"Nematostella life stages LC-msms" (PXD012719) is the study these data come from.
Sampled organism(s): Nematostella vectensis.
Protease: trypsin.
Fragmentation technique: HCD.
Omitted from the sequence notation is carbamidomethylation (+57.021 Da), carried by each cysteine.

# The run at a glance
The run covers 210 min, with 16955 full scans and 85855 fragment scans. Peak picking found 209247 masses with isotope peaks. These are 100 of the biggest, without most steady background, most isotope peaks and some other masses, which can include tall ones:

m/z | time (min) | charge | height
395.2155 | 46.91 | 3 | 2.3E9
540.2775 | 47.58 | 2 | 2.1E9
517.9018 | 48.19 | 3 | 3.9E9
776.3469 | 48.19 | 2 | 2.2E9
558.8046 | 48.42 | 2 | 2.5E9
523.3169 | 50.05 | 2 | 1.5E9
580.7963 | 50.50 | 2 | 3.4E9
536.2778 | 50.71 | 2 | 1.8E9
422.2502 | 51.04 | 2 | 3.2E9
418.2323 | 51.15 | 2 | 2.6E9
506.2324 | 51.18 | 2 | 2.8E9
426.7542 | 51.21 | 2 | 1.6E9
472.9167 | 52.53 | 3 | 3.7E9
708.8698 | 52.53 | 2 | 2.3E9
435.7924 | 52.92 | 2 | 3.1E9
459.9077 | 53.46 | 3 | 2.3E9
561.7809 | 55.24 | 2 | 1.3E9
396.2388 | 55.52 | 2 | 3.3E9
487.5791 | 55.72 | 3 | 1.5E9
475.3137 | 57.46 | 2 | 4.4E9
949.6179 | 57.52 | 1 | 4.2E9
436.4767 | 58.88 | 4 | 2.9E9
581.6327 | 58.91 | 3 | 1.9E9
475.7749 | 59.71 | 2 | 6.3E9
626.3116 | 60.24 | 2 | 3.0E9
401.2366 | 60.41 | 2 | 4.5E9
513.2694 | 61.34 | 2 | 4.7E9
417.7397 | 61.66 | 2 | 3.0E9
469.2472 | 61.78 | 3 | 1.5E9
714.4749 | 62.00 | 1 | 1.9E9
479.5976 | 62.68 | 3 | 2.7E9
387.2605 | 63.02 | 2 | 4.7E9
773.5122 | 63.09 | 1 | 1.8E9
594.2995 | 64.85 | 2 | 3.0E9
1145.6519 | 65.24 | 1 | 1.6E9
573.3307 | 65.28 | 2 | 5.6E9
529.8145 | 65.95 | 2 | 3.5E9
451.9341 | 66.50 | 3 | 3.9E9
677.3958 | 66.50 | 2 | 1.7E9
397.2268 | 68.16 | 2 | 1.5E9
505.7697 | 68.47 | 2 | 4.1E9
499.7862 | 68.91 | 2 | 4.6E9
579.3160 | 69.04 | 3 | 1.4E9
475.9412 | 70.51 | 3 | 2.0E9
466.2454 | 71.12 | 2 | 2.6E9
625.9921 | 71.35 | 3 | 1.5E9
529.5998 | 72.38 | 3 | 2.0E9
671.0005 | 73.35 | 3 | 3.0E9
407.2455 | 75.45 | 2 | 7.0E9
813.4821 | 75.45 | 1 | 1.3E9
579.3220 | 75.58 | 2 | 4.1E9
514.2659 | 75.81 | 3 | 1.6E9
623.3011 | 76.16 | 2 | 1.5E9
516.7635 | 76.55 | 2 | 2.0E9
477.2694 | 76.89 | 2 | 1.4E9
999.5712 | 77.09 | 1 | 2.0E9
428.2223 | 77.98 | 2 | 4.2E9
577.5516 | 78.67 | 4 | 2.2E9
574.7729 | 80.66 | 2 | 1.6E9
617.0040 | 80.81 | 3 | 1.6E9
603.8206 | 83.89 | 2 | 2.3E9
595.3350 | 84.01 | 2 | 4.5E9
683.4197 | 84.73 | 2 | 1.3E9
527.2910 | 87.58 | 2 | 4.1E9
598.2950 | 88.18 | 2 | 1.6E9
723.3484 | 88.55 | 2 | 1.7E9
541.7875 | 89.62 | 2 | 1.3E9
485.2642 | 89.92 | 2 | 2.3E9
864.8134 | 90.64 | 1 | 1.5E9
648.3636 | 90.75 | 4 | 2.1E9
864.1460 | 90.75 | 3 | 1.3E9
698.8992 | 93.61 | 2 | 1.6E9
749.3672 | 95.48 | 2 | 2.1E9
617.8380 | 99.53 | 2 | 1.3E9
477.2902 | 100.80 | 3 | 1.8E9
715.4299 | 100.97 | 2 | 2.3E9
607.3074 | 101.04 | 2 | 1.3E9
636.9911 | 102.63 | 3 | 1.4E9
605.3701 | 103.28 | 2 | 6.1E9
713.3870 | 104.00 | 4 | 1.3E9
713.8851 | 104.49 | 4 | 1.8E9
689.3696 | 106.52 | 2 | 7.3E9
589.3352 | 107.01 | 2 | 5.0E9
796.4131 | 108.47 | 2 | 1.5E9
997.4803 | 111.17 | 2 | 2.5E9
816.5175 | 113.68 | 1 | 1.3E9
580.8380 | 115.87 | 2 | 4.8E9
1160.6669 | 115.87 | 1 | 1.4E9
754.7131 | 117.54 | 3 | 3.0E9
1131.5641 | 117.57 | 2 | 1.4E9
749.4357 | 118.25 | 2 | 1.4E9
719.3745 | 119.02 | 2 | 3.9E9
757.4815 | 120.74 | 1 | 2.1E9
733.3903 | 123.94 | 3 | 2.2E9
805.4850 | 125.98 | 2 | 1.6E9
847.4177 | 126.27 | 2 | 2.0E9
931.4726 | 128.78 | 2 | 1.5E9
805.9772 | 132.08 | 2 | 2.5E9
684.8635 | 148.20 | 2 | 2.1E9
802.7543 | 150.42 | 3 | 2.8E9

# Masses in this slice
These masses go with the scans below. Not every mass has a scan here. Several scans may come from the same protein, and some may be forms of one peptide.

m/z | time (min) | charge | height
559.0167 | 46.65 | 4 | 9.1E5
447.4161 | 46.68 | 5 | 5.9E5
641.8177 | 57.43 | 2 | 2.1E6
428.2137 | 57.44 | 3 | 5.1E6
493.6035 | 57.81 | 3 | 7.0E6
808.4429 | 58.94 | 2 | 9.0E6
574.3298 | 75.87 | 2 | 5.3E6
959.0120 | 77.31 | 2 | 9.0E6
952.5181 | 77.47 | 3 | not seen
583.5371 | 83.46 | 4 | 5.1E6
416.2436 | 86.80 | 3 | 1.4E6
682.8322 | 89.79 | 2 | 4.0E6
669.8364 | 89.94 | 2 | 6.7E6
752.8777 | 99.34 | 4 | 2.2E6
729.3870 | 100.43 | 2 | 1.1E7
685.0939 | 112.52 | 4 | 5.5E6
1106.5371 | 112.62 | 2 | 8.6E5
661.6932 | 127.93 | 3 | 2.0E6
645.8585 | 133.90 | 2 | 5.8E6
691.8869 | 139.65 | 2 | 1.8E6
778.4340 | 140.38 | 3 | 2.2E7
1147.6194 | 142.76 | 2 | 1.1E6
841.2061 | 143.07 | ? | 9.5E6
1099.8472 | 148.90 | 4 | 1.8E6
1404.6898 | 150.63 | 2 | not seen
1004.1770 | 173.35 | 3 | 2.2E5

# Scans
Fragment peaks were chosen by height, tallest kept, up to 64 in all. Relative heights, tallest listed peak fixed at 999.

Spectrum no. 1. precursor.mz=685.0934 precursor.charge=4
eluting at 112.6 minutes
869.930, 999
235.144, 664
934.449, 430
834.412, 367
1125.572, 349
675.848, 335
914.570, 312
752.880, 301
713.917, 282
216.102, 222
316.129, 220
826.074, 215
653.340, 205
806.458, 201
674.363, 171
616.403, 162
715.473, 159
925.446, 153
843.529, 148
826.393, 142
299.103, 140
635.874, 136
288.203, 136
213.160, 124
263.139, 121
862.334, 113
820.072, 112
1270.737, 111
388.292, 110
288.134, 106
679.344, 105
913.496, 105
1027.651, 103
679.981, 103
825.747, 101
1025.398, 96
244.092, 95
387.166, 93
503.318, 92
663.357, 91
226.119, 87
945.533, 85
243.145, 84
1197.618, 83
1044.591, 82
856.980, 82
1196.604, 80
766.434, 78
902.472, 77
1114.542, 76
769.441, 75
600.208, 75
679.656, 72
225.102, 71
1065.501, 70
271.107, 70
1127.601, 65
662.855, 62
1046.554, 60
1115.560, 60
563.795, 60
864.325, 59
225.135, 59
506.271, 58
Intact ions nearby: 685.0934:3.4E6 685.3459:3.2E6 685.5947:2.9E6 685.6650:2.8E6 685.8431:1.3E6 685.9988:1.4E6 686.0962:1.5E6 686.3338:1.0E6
Marked peaks:
- y3 +KIK, 388.292
- y4 +D, 503.318
- y5 +I, 616.403
- y6 +V, 715.473
- y7 +Q, 843.529
- y8 +A, 914.570
- y9 +L, 1027.651
- y11 +DQ, 1270.737
- y11^2+, 635.874
- y13^2+ +GV, 713.917
- y15^2+ +GQ, 806.458
- y16^2+ +T, 856.980
- y19^2+ +TDY, 1046.554
- y22^3+ +DMH, 825.747
- b2 +YV, 263.139
- b7, 862.334
- b8 +Y, 1025.398
- y14-17^2+, 769.441
- a2, 235.144
- y22^3+ 13C, 826.074
Best candidate: YVDMHTDYTGQGVDQLAQVIDKIK
How sure: almost certain, 99%

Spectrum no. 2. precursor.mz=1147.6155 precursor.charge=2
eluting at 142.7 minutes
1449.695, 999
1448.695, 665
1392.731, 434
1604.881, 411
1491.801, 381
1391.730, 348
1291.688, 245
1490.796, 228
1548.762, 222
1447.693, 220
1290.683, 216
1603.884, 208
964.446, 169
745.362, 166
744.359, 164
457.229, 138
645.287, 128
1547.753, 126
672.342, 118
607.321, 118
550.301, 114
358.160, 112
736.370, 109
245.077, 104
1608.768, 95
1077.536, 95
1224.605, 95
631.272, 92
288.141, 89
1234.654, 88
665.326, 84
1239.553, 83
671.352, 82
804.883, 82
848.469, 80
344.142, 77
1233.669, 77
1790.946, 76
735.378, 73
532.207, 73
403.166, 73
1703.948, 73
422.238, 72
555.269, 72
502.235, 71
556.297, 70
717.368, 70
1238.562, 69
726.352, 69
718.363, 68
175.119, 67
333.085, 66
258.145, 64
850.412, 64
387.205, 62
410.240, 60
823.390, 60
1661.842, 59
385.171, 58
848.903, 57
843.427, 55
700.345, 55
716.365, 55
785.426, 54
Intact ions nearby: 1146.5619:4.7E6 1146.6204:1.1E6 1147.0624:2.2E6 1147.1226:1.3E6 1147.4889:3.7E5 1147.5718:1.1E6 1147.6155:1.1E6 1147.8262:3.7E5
Marked peaks:
- y1 +R, 175.119
- y4 +FVE, 550.301
- y5 +G, 607.321
- y6 +Q, 735.378
- y7 +L, 848.469
- y11, 1233.669
- y12 +G, 1290.683
- y13 +T, 1391.730
- y14 +V, 1490.796
- y15 +I, 1603.884
- y6-18, 717.368
- b7-18, 672.342
- b8-18, 785.426
- int VTG, 258.145
- y12 13C, 1291.688
- y13 13C, 1392.731
- y14 13C, 1491.801
- y15 13C, 1604.881
Best candidate: AGLFN[Deamidated]SVIVTGGNTLLQGFVER at M+1
How sure: about even, 50%
Alternatives: AGLFNSVIVTGGN[Deamidated]TLLQGFVER at M+1 - less likely, 20%; AGLFNSVIVTGGNTLLQGFVER at M+2 - less likely, 15%

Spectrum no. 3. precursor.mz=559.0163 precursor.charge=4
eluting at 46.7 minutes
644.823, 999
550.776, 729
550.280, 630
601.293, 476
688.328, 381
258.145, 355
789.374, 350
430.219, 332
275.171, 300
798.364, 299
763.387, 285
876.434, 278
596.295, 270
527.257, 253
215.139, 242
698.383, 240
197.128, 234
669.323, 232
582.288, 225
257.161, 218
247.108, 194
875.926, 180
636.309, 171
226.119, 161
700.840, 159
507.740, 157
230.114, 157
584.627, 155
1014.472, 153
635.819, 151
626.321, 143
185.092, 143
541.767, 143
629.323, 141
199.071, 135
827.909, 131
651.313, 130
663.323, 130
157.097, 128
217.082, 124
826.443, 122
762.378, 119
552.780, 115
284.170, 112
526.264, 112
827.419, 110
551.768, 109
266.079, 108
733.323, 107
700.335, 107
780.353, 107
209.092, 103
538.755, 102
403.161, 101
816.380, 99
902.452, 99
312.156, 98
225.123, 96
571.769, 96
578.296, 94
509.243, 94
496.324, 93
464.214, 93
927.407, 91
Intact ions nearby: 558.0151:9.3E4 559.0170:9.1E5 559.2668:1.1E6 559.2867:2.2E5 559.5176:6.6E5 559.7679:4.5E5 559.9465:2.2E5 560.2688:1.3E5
Marked peaks:
- y2 +QK, 275.171
- y4 +HD, 527.257
- y5 +V, 626.321
- y6 +H, 763.387
- y9^2+ +NNI, 552.780
- y10^2+ +S, 596.295
- y11^2+ +P, 644.823
- y11^3+, 430.219
- b7, 816.380
- y2-18, 257.161
- y2-17, 258.145
- y4-18, 509.243
- y11-18^2+, 635.819
- y11-17^2+, 636.309
- y12-18^2+, 700.335
- y12-17^2+, 700.840
- b2-18, 225.123
- b5-18, 582.288
- b6-18, 669.323
- b7-18, 798.364
- b8-18, 927.407
- a2, 215.139
- int PSNNI, 526.264
- int PSNNIH, 663.323
Best candidate: ELNKDSEEPSNNIHVHDQK
How sure: highly likely, 90%

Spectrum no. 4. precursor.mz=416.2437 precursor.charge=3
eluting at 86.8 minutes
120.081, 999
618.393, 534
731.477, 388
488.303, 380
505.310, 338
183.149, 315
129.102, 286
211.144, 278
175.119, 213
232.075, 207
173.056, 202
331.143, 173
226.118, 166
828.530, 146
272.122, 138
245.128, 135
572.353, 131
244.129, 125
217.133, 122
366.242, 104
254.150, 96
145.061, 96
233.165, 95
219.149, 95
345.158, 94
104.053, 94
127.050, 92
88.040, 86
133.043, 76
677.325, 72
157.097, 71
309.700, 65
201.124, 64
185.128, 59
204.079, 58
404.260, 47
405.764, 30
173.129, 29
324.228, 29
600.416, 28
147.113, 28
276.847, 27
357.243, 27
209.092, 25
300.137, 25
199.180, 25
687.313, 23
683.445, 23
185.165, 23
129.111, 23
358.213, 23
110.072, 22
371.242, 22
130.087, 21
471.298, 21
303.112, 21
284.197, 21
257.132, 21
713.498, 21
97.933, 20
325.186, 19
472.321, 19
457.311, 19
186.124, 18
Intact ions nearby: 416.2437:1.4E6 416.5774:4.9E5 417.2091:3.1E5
Marked peaks:
- y1 +R, 175.119
- y3 +TK, 404.260
- y4 +T, 505.310
- y5 +L, 618.393
- y5^2+, 309.700
- y6 +L, 731.477
- y6^2+, 366.242
- y7 +P, 828.530
- y8^2+ +F, 488.303
- b2 +DG, 173.056
- b3 +V, 272.122
- y7-18^2+, 405.764
- a1, 88.040
- a2, 145.061
- a3, 244.129
- int GV-28, 129.102
- int GV, 157.097
- int PL-28, 183.149
- int PL, 211.144
- int FP-28, 217.133
- int FP, 245.128
- int PLL, 324.228
- int FPL, 358.213
- int FPLL, 471.298
- immonium F, 120.081
Best candidate: DGVFPLLTTKR
How sure: almost certain, 99%

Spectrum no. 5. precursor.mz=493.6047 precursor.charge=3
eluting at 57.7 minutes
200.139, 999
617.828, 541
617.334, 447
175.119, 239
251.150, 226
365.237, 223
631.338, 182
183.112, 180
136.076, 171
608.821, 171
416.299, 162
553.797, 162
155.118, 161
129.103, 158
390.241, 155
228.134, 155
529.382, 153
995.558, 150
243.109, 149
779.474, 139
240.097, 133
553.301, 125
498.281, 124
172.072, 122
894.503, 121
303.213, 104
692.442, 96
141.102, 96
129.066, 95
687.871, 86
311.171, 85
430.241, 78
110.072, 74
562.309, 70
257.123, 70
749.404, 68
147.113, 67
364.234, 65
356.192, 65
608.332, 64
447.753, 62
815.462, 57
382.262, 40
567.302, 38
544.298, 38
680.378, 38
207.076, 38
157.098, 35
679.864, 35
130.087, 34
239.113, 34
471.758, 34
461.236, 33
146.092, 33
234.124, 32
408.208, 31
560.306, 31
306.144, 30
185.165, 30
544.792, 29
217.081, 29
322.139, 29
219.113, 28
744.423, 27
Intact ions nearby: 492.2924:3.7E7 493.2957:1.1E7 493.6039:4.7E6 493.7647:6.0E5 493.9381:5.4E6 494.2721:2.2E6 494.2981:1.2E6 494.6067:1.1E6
Marked peaks:
- y1 +R, 175.119
- y2 +K, 303.213
- y3 +L, 416.299
- y4 +L, 529.382
- y5 +Y, 692.442
- y6 +S, 779.474
- y6^2+, 390.241
- y7 +D, 894.503
- y7^2+, 447.753
- y8 +T, 995.558
- y8^2+, 498.281
- y9^2+ +Q, 562.309
- b2 +NI, 228.134
- b3 +Q, 356.192
- y9-18^2+, 553.301
- y9-17^2+, 553.797
- y10-18^2+, 617.334
- y10-17^2+, 617.828
- a2, 200.139
- int TD, 217.081
- int QQ, 257.123
- immonium Y, 136.076
Best candidate: NIQQTDSYLLKR
How sure: almost certain, 99%

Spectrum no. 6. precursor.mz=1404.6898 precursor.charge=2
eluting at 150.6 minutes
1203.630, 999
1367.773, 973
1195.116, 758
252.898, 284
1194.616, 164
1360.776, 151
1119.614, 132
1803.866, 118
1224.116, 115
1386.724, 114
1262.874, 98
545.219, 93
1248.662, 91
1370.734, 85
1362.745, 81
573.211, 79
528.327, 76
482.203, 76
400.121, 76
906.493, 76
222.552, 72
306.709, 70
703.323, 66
Marked peaks: none
Best candidate: no confident match

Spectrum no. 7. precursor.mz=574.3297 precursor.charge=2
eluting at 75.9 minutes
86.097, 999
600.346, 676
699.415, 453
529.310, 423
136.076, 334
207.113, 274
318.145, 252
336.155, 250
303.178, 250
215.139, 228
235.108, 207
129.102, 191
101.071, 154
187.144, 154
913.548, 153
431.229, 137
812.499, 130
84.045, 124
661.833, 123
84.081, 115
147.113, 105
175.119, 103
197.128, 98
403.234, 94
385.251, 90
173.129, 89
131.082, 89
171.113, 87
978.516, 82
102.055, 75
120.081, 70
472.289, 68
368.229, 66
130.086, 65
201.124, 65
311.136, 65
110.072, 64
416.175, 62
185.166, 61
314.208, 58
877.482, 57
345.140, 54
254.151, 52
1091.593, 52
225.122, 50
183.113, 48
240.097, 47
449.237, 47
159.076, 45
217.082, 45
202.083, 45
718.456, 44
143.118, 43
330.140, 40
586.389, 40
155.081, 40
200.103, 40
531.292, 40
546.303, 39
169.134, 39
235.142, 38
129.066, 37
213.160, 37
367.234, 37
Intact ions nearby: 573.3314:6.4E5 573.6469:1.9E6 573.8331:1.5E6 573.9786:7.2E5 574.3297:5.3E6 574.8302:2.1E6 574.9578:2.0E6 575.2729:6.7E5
Marked peaks:
- y1 +R, 175.119
- y4 +SPL, 472.289
- y5 +G, 529.310
- y6 +A, 600.346
- y7 +V, 699.415
- y8 +L, 812.499
- y9 +T, 913.548
- b2 +AY, 235.108
- b3 +T, 336.155
- b4 +L, 449.237
- y3-17, 368.229
- b3-18, 318.145
- b4-18, 431.229
- a2, 207.113
- int AG-28, 101.071
- int AG, 129.066
- int VA-28, 143.118
- int VA, 171.113
- int LV-28, 185.166
- int TL-28, 187.144
- int TL-18, 197.128
- int LV, 213.160
- int TL, 215.139
- int TLV, 314.208
- immonium L/I, 86.097
- immonium Y, 136.076
Best candidate: AYTLVAGSPLR
How sure: almost certain, 99%

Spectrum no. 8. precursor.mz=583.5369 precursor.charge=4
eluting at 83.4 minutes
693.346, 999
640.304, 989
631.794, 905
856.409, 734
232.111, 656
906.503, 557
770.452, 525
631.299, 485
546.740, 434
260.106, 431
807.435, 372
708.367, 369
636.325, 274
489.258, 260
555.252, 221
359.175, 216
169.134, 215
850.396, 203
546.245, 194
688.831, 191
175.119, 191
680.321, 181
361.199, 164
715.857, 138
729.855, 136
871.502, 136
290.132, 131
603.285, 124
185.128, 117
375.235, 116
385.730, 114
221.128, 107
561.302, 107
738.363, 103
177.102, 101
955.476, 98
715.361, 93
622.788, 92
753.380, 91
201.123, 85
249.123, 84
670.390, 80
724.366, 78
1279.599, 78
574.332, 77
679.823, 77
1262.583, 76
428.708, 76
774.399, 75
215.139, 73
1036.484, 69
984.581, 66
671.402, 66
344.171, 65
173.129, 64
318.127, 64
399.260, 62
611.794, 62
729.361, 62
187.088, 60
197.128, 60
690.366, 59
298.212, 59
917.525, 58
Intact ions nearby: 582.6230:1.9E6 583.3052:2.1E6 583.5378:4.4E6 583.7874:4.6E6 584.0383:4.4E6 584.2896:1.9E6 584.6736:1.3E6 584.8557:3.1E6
Marked peaks:
- y1 +R, 175.119
- y2 +W, 361.199
- y3 +Q, 489.258
- y4 +F, 636.325
- y5 +G, 693.346
- y6 +Y, 856.409
- y6^2+, 428.708
- y7 +V, 955.476
- b10^2+, 555.252
- b11^2+ +L, 611.794
- b12 +G, 1279.599
- b12^2+, 640.304
- b13^2+ +P, 688.831
- b14^2+ +V, 738.363
- y2-17, 344.171
- b10-18^2+, 546.245
- b10-17^2+, 546.740
- b11-17^2+, 603.285
- b12-17, 1262.583
- b12-18^2+, 631.299
- b12-17^2+, 631.794
- b13-18^2+, 679.823
- b13-17^2+, 680.321
- b14-18^2+, 729.361
- b14-17^2+, 729.855
- int PV-28, 169.134
- int LS-28, 173.129
- int PV, 197.128
- int LS, 201.123
Best candidate: QGLSHREEGDLGPVYGFQWR
How sure: almost certain, 99%

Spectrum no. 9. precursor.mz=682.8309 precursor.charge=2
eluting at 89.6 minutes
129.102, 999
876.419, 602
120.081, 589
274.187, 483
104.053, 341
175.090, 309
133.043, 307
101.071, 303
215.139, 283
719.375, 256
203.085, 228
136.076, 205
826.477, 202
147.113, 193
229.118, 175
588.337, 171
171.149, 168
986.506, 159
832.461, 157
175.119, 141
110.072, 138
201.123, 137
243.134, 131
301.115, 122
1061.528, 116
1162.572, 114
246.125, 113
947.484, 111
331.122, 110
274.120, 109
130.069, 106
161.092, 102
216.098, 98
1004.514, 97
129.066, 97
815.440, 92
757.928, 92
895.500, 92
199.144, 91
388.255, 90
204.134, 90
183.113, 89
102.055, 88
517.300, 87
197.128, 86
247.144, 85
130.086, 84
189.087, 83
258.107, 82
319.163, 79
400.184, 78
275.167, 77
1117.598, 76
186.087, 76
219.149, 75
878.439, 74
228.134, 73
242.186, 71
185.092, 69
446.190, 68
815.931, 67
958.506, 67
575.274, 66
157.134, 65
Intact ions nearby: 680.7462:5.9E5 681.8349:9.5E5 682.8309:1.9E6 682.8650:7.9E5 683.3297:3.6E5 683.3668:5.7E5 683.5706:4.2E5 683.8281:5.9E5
Marked peaks:
- y1 +K, 147.113
- y2 +Q, 275.167
- y3 +L, 388.255
- y4 +E, 517.300
- y5 +A, 588.337
- y6 +M, 719.375
- y7 +L, 832.461
- y8 +D, 947.484
- y9 +N, 1061.528
- y10 +T, 1162.572
- b2 +MA, 203.085
- y1-18, 129.102
- y1-17, 130.086
- y7-17, 815.440
- a2, 175.090
- int TND, 331.122
- immonium Q, 101.071
- immonium E, 102.055
- immonium M, 104.053
Best candidate: MATNDLMAELQK
How sure: almost certain, 99%

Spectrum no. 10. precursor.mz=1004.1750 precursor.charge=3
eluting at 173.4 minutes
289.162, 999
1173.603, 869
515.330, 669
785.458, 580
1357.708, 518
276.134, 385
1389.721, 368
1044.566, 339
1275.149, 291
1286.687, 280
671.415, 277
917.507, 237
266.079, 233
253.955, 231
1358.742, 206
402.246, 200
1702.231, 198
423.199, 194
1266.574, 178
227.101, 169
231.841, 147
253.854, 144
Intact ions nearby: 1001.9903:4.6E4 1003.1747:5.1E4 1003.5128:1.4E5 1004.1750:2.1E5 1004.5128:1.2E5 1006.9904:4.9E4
Marked peaks:
- y3 +GGR, 289.162
- y4 +L, 402.246
- y5 +L, 515.330
- y7 +GV, 671.415
- y8 +N, 785.458
- y10 +QM, 1044.566
- y11 +E, 1173.603
- y12 +L, 1286.687
- y13 +A, 1357.708
- b3 +GFA, 276.134
- b4 +F, 423.199
- int PE, 227.101
Best candidate: GFAFVEYDLPEAAQLALEQMNGVLLGGR at M+2
How sure: more likely than not, 70%
Alternatives: GFAFVEYDLPEAAQ[Deamidated]LALEQMNGVLLGGR at M+1 - less likely, 20%

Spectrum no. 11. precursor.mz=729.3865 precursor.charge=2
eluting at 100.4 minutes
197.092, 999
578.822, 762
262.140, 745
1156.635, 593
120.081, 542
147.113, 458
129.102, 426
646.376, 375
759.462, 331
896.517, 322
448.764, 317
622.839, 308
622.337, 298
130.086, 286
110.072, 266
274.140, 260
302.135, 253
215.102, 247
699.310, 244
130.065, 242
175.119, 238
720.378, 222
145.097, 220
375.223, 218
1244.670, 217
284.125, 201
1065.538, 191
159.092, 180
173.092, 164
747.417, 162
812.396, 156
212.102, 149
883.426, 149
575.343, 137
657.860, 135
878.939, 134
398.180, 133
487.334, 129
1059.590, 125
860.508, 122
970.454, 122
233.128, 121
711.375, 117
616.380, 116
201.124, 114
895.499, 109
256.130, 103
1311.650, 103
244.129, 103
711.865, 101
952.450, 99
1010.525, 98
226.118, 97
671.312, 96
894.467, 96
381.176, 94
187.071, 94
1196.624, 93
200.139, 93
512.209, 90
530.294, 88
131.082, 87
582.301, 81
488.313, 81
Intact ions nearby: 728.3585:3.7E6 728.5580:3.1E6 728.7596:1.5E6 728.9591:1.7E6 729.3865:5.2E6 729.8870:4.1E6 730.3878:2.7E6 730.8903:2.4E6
Marked peaks:
- y1 +K, 147.113
- y2 +D, 262.140
- y3 +L, 375.223
- y4 +L, 488.313
- y5 +S, 575.343
- y6 +A, 646.376
- y7 +I, 759.462
- y8 +H, 896.517
- y8^2+, 448.764
- y9 +Y, 1059.590
- y9^2+, 530.294
- y10 +P, 1156.635
- y10^2+, 578.822
- y11^2+ +S, 622.337
- y12^2+ +A, 657.860
- b2 +[Acetyl]-TA, 215.102
- b3 +S, 302.135
- b6 +PYH, 699.310
- b7 +I, 812.396
- b8 +A, 883.426
- b9 +S, 970.454
- b11 +LL, 1196.624
- b12 +D, 1311.650
- y1-18, 129.102
- y1-17, 130.086
- y2-18, 244.129
- b2-18, 197.092
- b3-18, 284.125
- b4-18, 381.176
- b9-18, 952.450
- b10-18, 1065.538
- a3, 274.140
- a6, 671.312
- precursor-18^2+, 720.378
- int SL, 201.124
- int ASP, 256.130
- int PYH, 398.180
- int PYHIA, 582.301
- immonium H, 110.072
- y11^2+ 13C, 622.839
Best candidate: [Acetyl]-TASPYHIASLLDK
How sure: almost certain, 99%

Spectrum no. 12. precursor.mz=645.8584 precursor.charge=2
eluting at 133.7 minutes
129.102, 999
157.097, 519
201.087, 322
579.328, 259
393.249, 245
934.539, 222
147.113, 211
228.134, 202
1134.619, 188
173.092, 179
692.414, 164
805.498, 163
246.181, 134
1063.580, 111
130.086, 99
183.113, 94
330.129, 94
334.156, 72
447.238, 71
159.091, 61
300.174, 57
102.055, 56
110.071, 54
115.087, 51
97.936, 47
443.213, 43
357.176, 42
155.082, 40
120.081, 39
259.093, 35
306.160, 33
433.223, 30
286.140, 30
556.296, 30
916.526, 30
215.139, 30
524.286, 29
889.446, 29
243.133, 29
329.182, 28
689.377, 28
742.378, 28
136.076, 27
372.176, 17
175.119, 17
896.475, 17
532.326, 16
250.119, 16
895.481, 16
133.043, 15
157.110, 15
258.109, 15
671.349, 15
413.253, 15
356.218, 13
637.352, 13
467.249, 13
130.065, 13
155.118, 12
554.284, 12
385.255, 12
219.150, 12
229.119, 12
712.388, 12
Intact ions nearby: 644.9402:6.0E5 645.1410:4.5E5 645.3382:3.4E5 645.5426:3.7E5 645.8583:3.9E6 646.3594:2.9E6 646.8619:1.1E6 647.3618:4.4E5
Marked peaks:
- y1 +K, 147.113
- y2 +V, 246.181
- y3 +F, 393.249
- y4 +W, 579.328
- y5 +L, 692.414
- y6 +L, 805.498
- y7 +E, 934.539
- y8 +E, 1063.580
- y9 +A, 1134.619
- b2 +GV, 157.097
- b3 +A, 228.134
- b4 +E, 357.176
- b7 +ELL, 712.388
- y1-17, 130.086
- y7-18, 916.526
- a2, 129.102
- a4, 329.182
- int AE-28, 173.092
- int AE, 201.087
- int EL-28, 215.139
- int EL, 243.133
- int EE, 259.093
- int WF-28, 306.160
- int AEE, 330.129
- int WF, 334.156
- int ELL, 356.218
- int EEL, 372.176
- int LLW, 413.253
- int WFV, 433.223
- int AEEL, 443.213
- int LWF, 447.238
- immonium E, 102.055
- immonium F, 120.081
- immonium W, 159.091
Best candidate: GVAEELLWFVK
How sure: almost certain, 99%

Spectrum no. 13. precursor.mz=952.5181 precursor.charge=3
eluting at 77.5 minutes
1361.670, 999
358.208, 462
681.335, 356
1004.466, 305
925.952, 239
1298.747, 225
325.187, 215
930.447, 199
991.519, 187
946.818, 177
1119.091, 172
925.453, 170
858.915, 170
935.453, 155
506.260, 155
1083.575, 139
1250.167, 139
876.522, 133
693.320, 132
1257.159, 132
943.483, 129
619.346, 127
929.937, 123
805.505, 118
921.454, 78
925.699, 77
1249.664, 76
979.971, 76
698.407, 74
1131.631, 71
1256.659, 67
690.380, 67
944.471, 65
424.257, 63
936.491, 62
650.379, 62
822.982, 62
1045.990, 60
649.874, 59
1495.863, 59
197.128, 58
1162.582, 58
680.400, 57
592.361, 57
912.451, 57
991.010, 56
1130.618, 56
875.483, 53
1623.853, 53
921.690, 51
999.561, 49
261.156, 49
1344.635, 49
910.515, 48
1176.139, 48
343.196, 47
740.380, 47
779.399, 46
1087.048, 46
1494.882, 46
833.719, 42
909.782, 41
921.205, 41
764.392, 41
Marked peaks:
- y2 +NK, 261.156
- y3 +P, 358.208
- y6 +GYD, 693.320
- y8 +IE, 935.453
- y12, 1361.670
- y12^2+, 681.335
- y14^2+ +PV, 779.399
- y18^2+, 991.010
- y20^2+ +GK, 1083.575
- y21^2+ +A, 1119.091
- y23^2+ +YI, 1257.159
- b3 +LTQ, 343.196
- b4 +Y, 506.260
- b5 +I, 619.346
- b6 +A, 690.380
- b8 +GK, 875.483
- b12, 1298.747
- b12^2+, 649.874
- b13^2+ +P, 698.407
- b14 +V, 1494.882
- b23^2+, 1249.664
- y12-17, 1344.635
- b2-18, 197.128
- b3-18, 325.187
- int PVLN, 424.257
- b12^2+ 13C, 650.379
- b23^2+ 13C, 1250.167
Best candidate: LTQYIAGKPVLNPVPSNKIEGYDPNK
How sure: highly likely, 90%

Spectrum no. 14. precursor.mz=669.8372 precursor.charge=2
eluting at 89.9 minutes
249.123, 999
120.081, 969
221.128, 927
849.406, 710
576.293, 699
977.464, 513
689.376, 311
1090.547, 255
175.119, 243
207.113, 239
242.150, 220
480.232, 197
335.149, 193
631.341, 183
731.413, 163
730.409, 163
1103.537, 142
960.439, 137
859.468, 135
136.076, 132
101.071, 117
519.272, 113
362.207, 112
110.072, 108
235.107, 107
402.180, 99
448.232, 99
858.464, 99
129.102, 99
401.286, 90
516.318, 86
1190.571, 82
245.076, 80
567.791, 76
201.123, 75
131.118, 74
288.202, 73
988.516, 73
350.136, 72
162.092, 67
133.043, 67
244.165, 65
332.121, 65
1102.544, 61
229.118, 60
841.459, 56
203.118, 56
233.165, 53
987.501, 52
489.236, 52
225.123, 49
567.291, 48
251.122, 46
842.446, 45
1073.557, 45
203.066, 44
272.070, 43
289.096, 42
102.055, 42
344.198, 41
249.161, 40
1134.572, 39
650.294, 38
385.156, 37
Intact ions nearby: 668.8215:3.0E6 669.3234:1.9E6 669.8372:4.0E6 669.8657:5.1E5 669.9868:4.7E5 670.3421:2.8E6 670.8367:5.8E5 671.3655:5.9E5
Marked peaks:
- y1 +R, 175.119
- y2 +C, 335.149
- y3 +I, 448.232
- y4 +A, 519.272
- y5 +G, 576.293
- y6 +I, 689.376
- y7 +C, 849.406
- y8 +Q, 977.464
- y8^2+, 489.236
- y9 +I, 1090.547
- b2 +TF, 249.123
- b3 +I, 362.207
- b5 +QC, 650.294
- y8-17, 960.439
- b3-18, 344.198
- b9-17, 987.501
- a2, 221.128
- int IQ, 242.150
- int QC, 289.096
- int IQC, 402.180
- immonium Q, 101.071
- immonium F, 120.081
- immonium C(cam), 133.043
Best candidate: TFIQCIGAICR
How sure: almost certain, 99%

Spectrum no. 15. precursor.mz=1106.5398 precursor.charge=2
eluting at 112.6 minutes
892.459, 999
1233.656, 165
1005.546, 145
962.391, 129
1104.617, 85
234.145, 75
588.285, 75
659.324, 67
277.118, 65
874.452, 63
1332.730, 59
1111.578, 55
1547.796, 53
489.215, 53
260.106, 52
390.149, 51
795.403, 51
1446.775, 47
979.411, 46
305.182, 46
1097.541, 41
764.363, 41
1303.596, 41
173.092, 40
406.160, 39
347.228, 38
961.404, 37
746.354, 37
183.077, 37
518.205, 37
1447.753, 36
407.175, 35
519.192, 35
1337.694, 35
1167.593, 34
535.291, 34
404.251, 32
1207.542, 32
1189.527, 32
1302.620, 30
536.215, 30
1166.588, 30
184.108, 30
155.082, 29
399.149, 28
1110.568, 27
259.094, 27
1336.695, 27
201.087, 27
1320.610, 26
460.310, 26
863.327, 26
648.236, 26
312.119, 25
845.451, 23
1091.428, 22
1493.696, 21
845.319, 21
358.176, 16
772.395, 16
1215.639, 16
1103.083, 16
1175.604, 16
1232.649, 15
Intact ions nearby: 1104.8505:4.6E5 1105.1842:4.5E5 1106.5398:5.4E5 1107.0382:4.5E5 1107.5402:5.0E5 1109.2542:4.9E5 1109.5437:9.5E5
Marked peaks:
- y2 +SK, 234.145
- y3 +A, 305.182
- y4 +V, 404.251
- y5 +M, 535.291
- y7 +PY, 795.403
- y8 +P, 892.459
- y9 +I, 1005.546
- y10 +V, 1104.617
- y11 +E, 1233.656
- y12 +V, 1332.730
- y13 +N, 1446.775
- y14 +T, 1547.796
- b2 +QM, 260.106
- b3 +F, 407.175
- b4 +E, 536.215
- b8, 979.411
- b10 +EV, 1207.542
- b11 +I, 1320.610
- y8-18, 874.452
- y11-18, 1215.639
- b3-17, 390.149
- b4-18, 518.205
- b4-17, 519.192
- b5-17, 648.236
- b7-17, 863.327
- b8-18, 961.404
- b8-17, 962.391
- b9-17, 1091.428
- b10-18, 1189.527
- b11-18, 1302.620
- b11-17, 1303.596
- precursor-18^2+, 1097.541
- int EE, 259.094
- int FE, 277.118
- int PPY, 358.176
- int FEE, 406.160
- int PPYM, 489.215
- int PPYMV, 588.285
- int PPYMVA, 659.324
Best candidate: QMFEETNVEVIPPYMVASK
How sure: almost certain, 99%

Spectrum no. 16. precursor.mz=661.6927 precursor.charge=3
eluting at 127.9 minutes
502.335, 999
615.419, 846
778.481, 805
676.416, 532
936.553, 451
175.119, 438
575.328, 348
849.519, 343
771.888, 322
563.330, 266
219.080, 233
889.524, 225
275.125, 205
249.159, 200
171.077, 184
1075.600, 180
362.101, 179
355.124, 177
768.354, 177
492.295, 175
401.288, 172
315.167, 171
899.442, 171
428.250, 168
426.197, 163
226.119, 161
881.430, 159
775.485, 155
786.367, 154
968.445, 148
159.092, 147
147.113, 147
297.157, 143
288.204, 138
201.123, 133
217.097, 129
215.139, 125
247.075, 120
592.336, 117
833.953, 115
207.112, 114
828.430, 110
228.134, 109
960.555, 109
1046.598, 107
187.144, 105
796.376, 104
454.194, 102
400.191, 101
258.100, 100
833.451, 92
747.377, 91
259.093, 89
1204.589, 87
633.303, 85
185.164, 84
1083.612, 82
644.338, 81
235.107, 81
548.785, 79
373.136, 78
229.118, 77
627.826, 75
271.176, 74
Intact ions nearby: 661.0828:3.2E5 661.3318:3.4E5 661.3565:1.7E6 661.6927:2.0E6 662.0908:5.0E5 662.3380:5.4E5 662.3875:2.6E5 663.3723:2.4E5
Marked peaks:
- y1 +R, 175.119
- y2 +L, 288.204
- y3 +L, 401.288
- y4 +T, 502.335
- y5 +I, 615.419
- y6 +Y, 778.481
- y7 +A, 849.519
- y8 +S, 936.553
- y9 +F, 1083.612
- y15^3+, 575.328
- b2 +EE, 259.093
- b3 +N, 373.136
- b7, 786.367
- b8 +I, 899.442
- b11 +FSA, 1204.589
- y2-17, 271.176
- b3-18, 355.124
- b4-18, 454.194
- b7-18, 768.354
- b8-18, 881.430
- int IT-28, 187.144
- int DI-28, 201.123
- int FS-28, 207.112
- int IT, 215.139
- int FS-18, 217.097
- int DI, 229.118
- int FS, 235.107
- int KAD, 315.167
- int KADI, 428.250
Best candidate: EENVKADIFSAYITLLR at M+1
How sure: almost certain, 99%

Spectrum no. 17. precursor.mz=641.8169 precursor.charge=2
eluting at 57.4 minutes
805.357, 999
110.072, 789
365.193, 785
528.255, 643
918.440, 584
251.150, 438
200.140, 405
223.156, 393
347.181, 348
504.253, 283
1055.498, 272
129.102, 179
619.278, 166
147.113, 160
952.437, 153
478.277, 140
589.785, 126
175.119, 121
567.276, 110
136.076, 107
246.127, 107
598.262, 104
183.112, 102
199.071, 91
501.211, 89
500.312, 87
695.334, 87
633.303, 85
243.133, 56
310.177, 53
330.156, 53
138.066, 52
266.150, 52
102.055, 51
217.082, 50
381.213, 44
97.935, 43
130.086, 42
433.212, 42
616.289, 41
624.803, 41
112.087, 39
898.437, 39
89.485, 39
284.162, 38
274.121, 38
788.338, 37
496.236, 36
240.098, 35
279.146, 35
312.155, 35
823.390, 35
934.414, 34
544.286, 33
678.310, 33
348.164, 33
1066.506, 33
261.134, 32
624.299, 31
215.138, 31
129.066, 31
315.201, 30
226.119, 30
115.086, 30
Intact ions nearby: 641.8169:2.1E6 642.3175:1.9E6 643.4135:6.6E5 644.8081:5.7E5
Marked peaks:
- y1 +R, 175.119
- y4 +NGS, 433.212
- y5 +A, 504.253
- y6 +D, 619.278
- y7 +W, 805.357
- y8 +I, 918.440
- y9 +H, 1055.498
- y9^2+, 528.255
- b3 +NIH, 365.193
- b4 +I, 478.277
- y7-17, 788.338
- b3-18, 347.181
- b3-17, 348.164
- a2, 200.140
- precursor-17^2+, 633.303
- int IH-28, 223.156
- int IH, 251.150
- immonium H, 110.072
- immonium R-17, 112.087
Best candidate: NIHIWDANGSR
How sure: almost certain, 99%

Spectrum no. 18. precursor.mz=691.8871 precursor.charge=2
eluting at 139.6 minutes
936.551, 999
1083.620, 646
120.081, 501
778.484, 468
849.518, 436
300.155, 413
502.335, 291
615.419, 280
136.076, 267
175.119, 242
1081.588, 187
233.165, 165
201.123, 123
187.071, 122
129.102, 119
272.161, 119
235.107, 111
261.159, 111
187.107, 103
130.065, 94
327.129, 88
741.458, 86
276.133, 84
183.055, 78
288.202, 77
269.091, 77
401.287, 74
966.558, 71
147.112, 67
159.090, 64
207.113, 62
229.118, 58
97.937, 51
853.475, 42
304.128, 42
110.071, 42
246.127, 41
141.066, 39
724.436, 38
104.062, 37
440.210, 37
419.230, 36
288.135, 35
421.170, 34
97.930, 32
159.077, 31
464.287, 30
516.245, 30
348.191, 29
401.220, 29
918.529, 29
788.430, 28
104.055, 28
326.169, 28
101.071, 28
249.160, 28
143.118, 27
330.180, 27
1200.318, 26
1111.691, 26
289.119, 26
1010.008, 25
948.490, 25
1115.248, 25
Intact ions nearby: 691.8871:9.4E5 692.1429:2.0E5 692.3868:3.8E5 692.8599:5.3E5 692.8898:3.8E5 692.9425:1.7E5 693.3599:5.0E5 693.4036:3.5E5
Marked peaks:
- y1 +R, 175.119
- y2 +L, 288.202
- y3 +L, 401.287
- y4 +T, 502.335
- y5 +I, 615.419
- y6 +Y, 778.484
- y7 +A, 849.518
- y8 +S, 936.551
- y9 +F, 1083.620
- b2 +AD, 187.071
- b3 +I, 300.155
- b5-18, 516.245
- a2, 159.077
- a3, 272.161
- int DI-28, 201.123
- int FS-28, 207.113
- int DI, 229.118
- int IF-28, 233.165
- int FS, 235.107
- int IF, 261.159
- int IFS-18, 330.180
- int IFS, 348.191
- int IFSA, 419.230
- immonium F, 120.081
- immonium Y, 136.076
Best candidate: ADIFSAYITLLR
How sure: almost certain, 99%

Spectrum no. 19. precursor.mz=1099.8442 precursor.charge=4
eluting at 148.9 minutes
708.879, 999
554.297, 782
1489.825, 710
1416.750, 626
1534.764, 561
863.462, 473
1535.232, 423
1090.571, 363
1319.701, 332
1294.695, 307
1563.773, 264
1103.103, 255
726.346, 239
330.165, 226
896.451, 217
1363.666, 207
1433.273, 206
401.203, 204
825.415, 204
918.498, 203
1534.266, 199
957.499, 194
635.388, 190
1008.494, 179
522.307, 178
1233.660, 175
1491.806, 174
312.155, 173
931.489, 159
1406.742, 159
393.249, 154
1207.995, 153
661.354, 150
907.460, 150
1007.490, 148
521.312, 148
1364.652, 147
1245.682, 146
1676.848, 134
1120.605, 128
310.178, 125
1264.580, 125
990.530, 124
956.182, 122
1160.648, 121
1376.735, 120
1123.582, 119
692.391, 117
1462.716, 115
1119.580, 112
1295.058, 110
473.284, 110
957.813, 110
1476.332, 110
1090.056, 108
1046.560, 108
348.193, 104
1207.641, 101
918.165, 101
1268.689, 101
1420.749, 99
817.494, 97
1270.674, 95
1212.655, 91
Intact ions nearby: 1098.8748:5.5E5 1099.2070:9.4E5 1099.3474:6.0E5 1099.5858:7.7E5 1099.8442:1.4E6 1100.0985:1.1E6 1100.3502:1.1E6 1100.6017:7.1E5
Marked peaks:
- y2 +YK, 310.178
- y4 +PF, 554.297
- y6 +GD, 726.346
- y7 +V, 825.415
- y8 +A, 896.451
- y10 +VQ, 1123.582
- y12 +PV, 1319.701
- y13 +P, 1416.750
- y13^2+, 708.879
- y33^3+, 1207.641
- b3 +IDT, 330.165
- b6 +LAF, 661.354
- b9 +LGS, 918.498
- b25^2+, 1376.735
- b25^3+, 918.165
- b26^2+ +L, 1433.273
- b27^2+ +L, 1489.825
- y9-17, 1007.490
- b3-18, 312.155
- int PPVV, 393.249
- int DTLA, 401.203
- int PPVVQ, 521.312
- y9-17 13C, 1008.494
Best candidate: IDTLAFLGSILSQHSPQVFHPHVQVLLPPVVQAVGDPFYK at M+2
How sure: highly likely, 85%

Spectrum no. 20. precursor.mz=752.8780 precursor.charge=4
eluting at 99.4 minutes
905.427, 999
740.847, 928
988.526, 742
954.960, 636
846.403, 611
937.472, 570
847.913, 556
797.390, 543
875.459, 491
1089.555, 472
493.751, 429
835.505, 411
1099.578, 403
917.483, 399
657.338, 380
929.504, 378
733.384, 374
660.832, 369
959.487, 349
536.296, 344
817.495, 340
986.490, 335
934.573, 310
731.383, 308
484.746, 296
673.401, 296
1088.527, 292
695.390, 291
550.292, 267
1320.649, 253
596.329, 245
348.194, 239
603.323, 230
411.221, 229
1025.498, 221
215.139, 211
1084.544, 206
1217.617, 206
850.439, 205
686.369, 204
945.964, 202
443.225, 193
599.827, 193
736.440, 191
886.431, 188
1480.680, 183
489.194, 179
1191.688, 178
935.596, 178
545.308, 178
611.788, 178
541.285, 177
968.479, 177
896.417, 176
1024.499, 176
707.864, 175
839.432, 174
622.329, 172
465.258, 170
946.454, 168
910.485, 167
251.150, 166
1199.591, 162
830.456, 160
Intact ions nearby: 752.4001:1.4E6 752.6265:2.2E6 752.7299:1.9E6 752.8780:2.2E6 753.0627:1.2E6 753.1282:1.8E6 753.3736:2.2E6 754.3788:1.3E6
Marked peaks:
- y4, 545.308
- y5 +K, 673.401
- y7 +SD, 875.459
- y11, 1320.649
- y11^2+, 660.832
- y12 +C, 1480.680
- y12^2+, 740.847
- y13^2+ +L, 797.390
- y14^2+ +T, 847.913
- y15^2+ +D, 905.427
- y16^2+ +V, 954.960
- b5, 657.338
- b7^2+ +VE, 443.225
- b8 +T, 986.490
- b8^2+, 493.751
- b9 +I, 1099.578
- b9^2+, 550.292
- b10^2+ +V, 599.827
- b12^2+ +DT, 707.864
- y15-18^2+, 896.417
- y16-18^2+, 945.964
- y16-17^2+, 946.454
- b8-18, 968.479
- b8-18^2+, 484.746
- b9-18^2+, 541.285
- int TI, 215.139
Best candidate: VKEYHVETIVDTLCSNMLSDKEQLR at M+1
How sure: almost certain, 99%

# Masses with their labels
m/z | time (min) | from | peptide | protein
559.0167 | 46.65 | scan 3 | ELNKDSEEPSNNIHVHDQK | Ras-related protein Rab-10 (A7RMA6)
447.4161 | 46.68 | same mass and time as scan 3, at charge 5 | ELNKDSEEPSNNIHVHDQK | Ras-related protein Rab-10 (A7RMA6)
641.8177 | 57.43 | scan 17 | NIHIWDANGSR | Thymidylate synthase (A7RH38)
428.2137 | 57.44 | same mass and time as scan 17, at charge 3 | NIHIWDANGSR | Thymidylate synthase (A7RH38)
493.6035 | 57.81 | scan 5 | NIQQTDSYLLKR | Sodium/potassium-transporting ATPase subunit beta (A7SVE8)
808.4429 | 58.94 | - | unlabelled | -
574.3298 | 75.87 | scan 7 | AYTLVAGSPLR | Cullin-associated NEDD8-dissociated protein 1 (A7SR99)
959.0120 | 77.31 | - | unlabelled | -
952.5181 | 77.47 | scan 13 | LTQYIAGKPVLNPVPSNKIEGYDPNK | Sodium/potassium-transporting ATPase subunit beta (A7SVE8)
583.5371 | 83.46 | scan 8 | QGLSHREEGDLGPVYGFQWR | Thymidylate synthase (A7RH38)
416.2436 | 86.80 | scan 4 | DGVFPLLTTKR | Thymidylate synthase (A7RH38)
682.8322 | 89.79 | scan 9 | MATNDLMAELQK | Cullin-associated NEDD8-dissociated protein 1 (A7SR99)
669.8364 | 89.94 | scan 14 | TFIQCIGAICR | Cullin-associated NEDD8-dissociated protein 1 (A7SR99)
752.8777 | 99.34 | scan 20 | VKEYHVETIVDTLCSNMLSDKEQLR at M+1 | Cullin-associated NEDD8-dissociated protein 1 (A7SR99)
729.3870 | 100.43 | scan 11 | [Acetyl]-TASPYHIASLLDK | Cullin-associated NEDD8-dissociated protein 1 (A7SR99)
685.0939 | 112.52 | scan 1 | YVDMHTDYTGQGVDQLAQVIDKIK | Thymidylate synthase (A7RH38)
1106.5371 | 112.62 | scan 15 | QMFEETNVEVIPPYMVASK | Actin-like protein 6A (A7REX7)
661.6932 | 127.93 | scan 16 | EENVKADIFSAYITLLR at M+1 | Cullin-associated NEDD8-dissociated protein 1 (A7SR99)
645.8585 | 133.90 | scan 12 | GVAEELLWFVK | Thymidylate synthase (A7RH38)
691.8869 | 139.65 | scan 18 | ADIFSAYITLLR | Cullin-associated NEDD8-dissociated protein 1 (A7SR99)
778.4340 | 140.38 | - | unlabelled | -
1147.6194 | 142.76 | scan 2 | AGLFN[Deamidated]SVIVTGGNTLLQGFVER at M+1 (uncertain) | Actin-like protein 6A (A7REX7)
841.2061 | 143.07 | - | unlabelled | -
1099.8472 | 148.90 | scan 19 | IDTLAFLGSILSQHSPQVFHPHVQVLLPPVVQAVGDPFYK at M+2 | Cullin-associated NEDD8-dissociated protein 1 (A7SR99)
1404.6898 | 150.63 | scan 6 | unlabelled | -
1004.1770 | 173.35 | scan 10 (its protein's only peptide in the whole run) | GFAFVEYDLPEAAQLALEQMNGVLLGGR at M+2 (uncertain) | RRM domain-containing protein (A7RQK4) (rests on one peptide)

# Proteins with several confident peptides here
- Scans 1, 4, 8, 12 and 17: 5 peptides of Thymidylate synthase (NEMVEDRAFT_v1g227987, A7RH38). These scans cover residues 61-71, 76-86, 98-108, 114-133 and 139-162 of its 306 residues.
- Scans 2 and 15: 2 peptides of Actin-like protein 6A (NEMVEDRAFT_v1g157748, A7REX7). These scans cover residues 212-230 and 346-367 of its 433 residues.
- Scans 5 and 13: 2 peptides of Sodium/potassium-transporting ATPase subunit beta (NEMVEDRAFT_v1g237547, A7SVE8). These scans cover residues 82-107 and 269-280 of its 294 residues.
- Scans 7, 9, 11, 14, 16, 18, 19 and 20: 8 peptides of Cullin-associated NEDD8-dissociated protein 1 (NEMVEDRAFT_v1g128552, A7SR99). These scans cover residues 2-14, 25-36, 79-103, 236-246, 389-405, 496-535 and 633-643 of its 924 residues.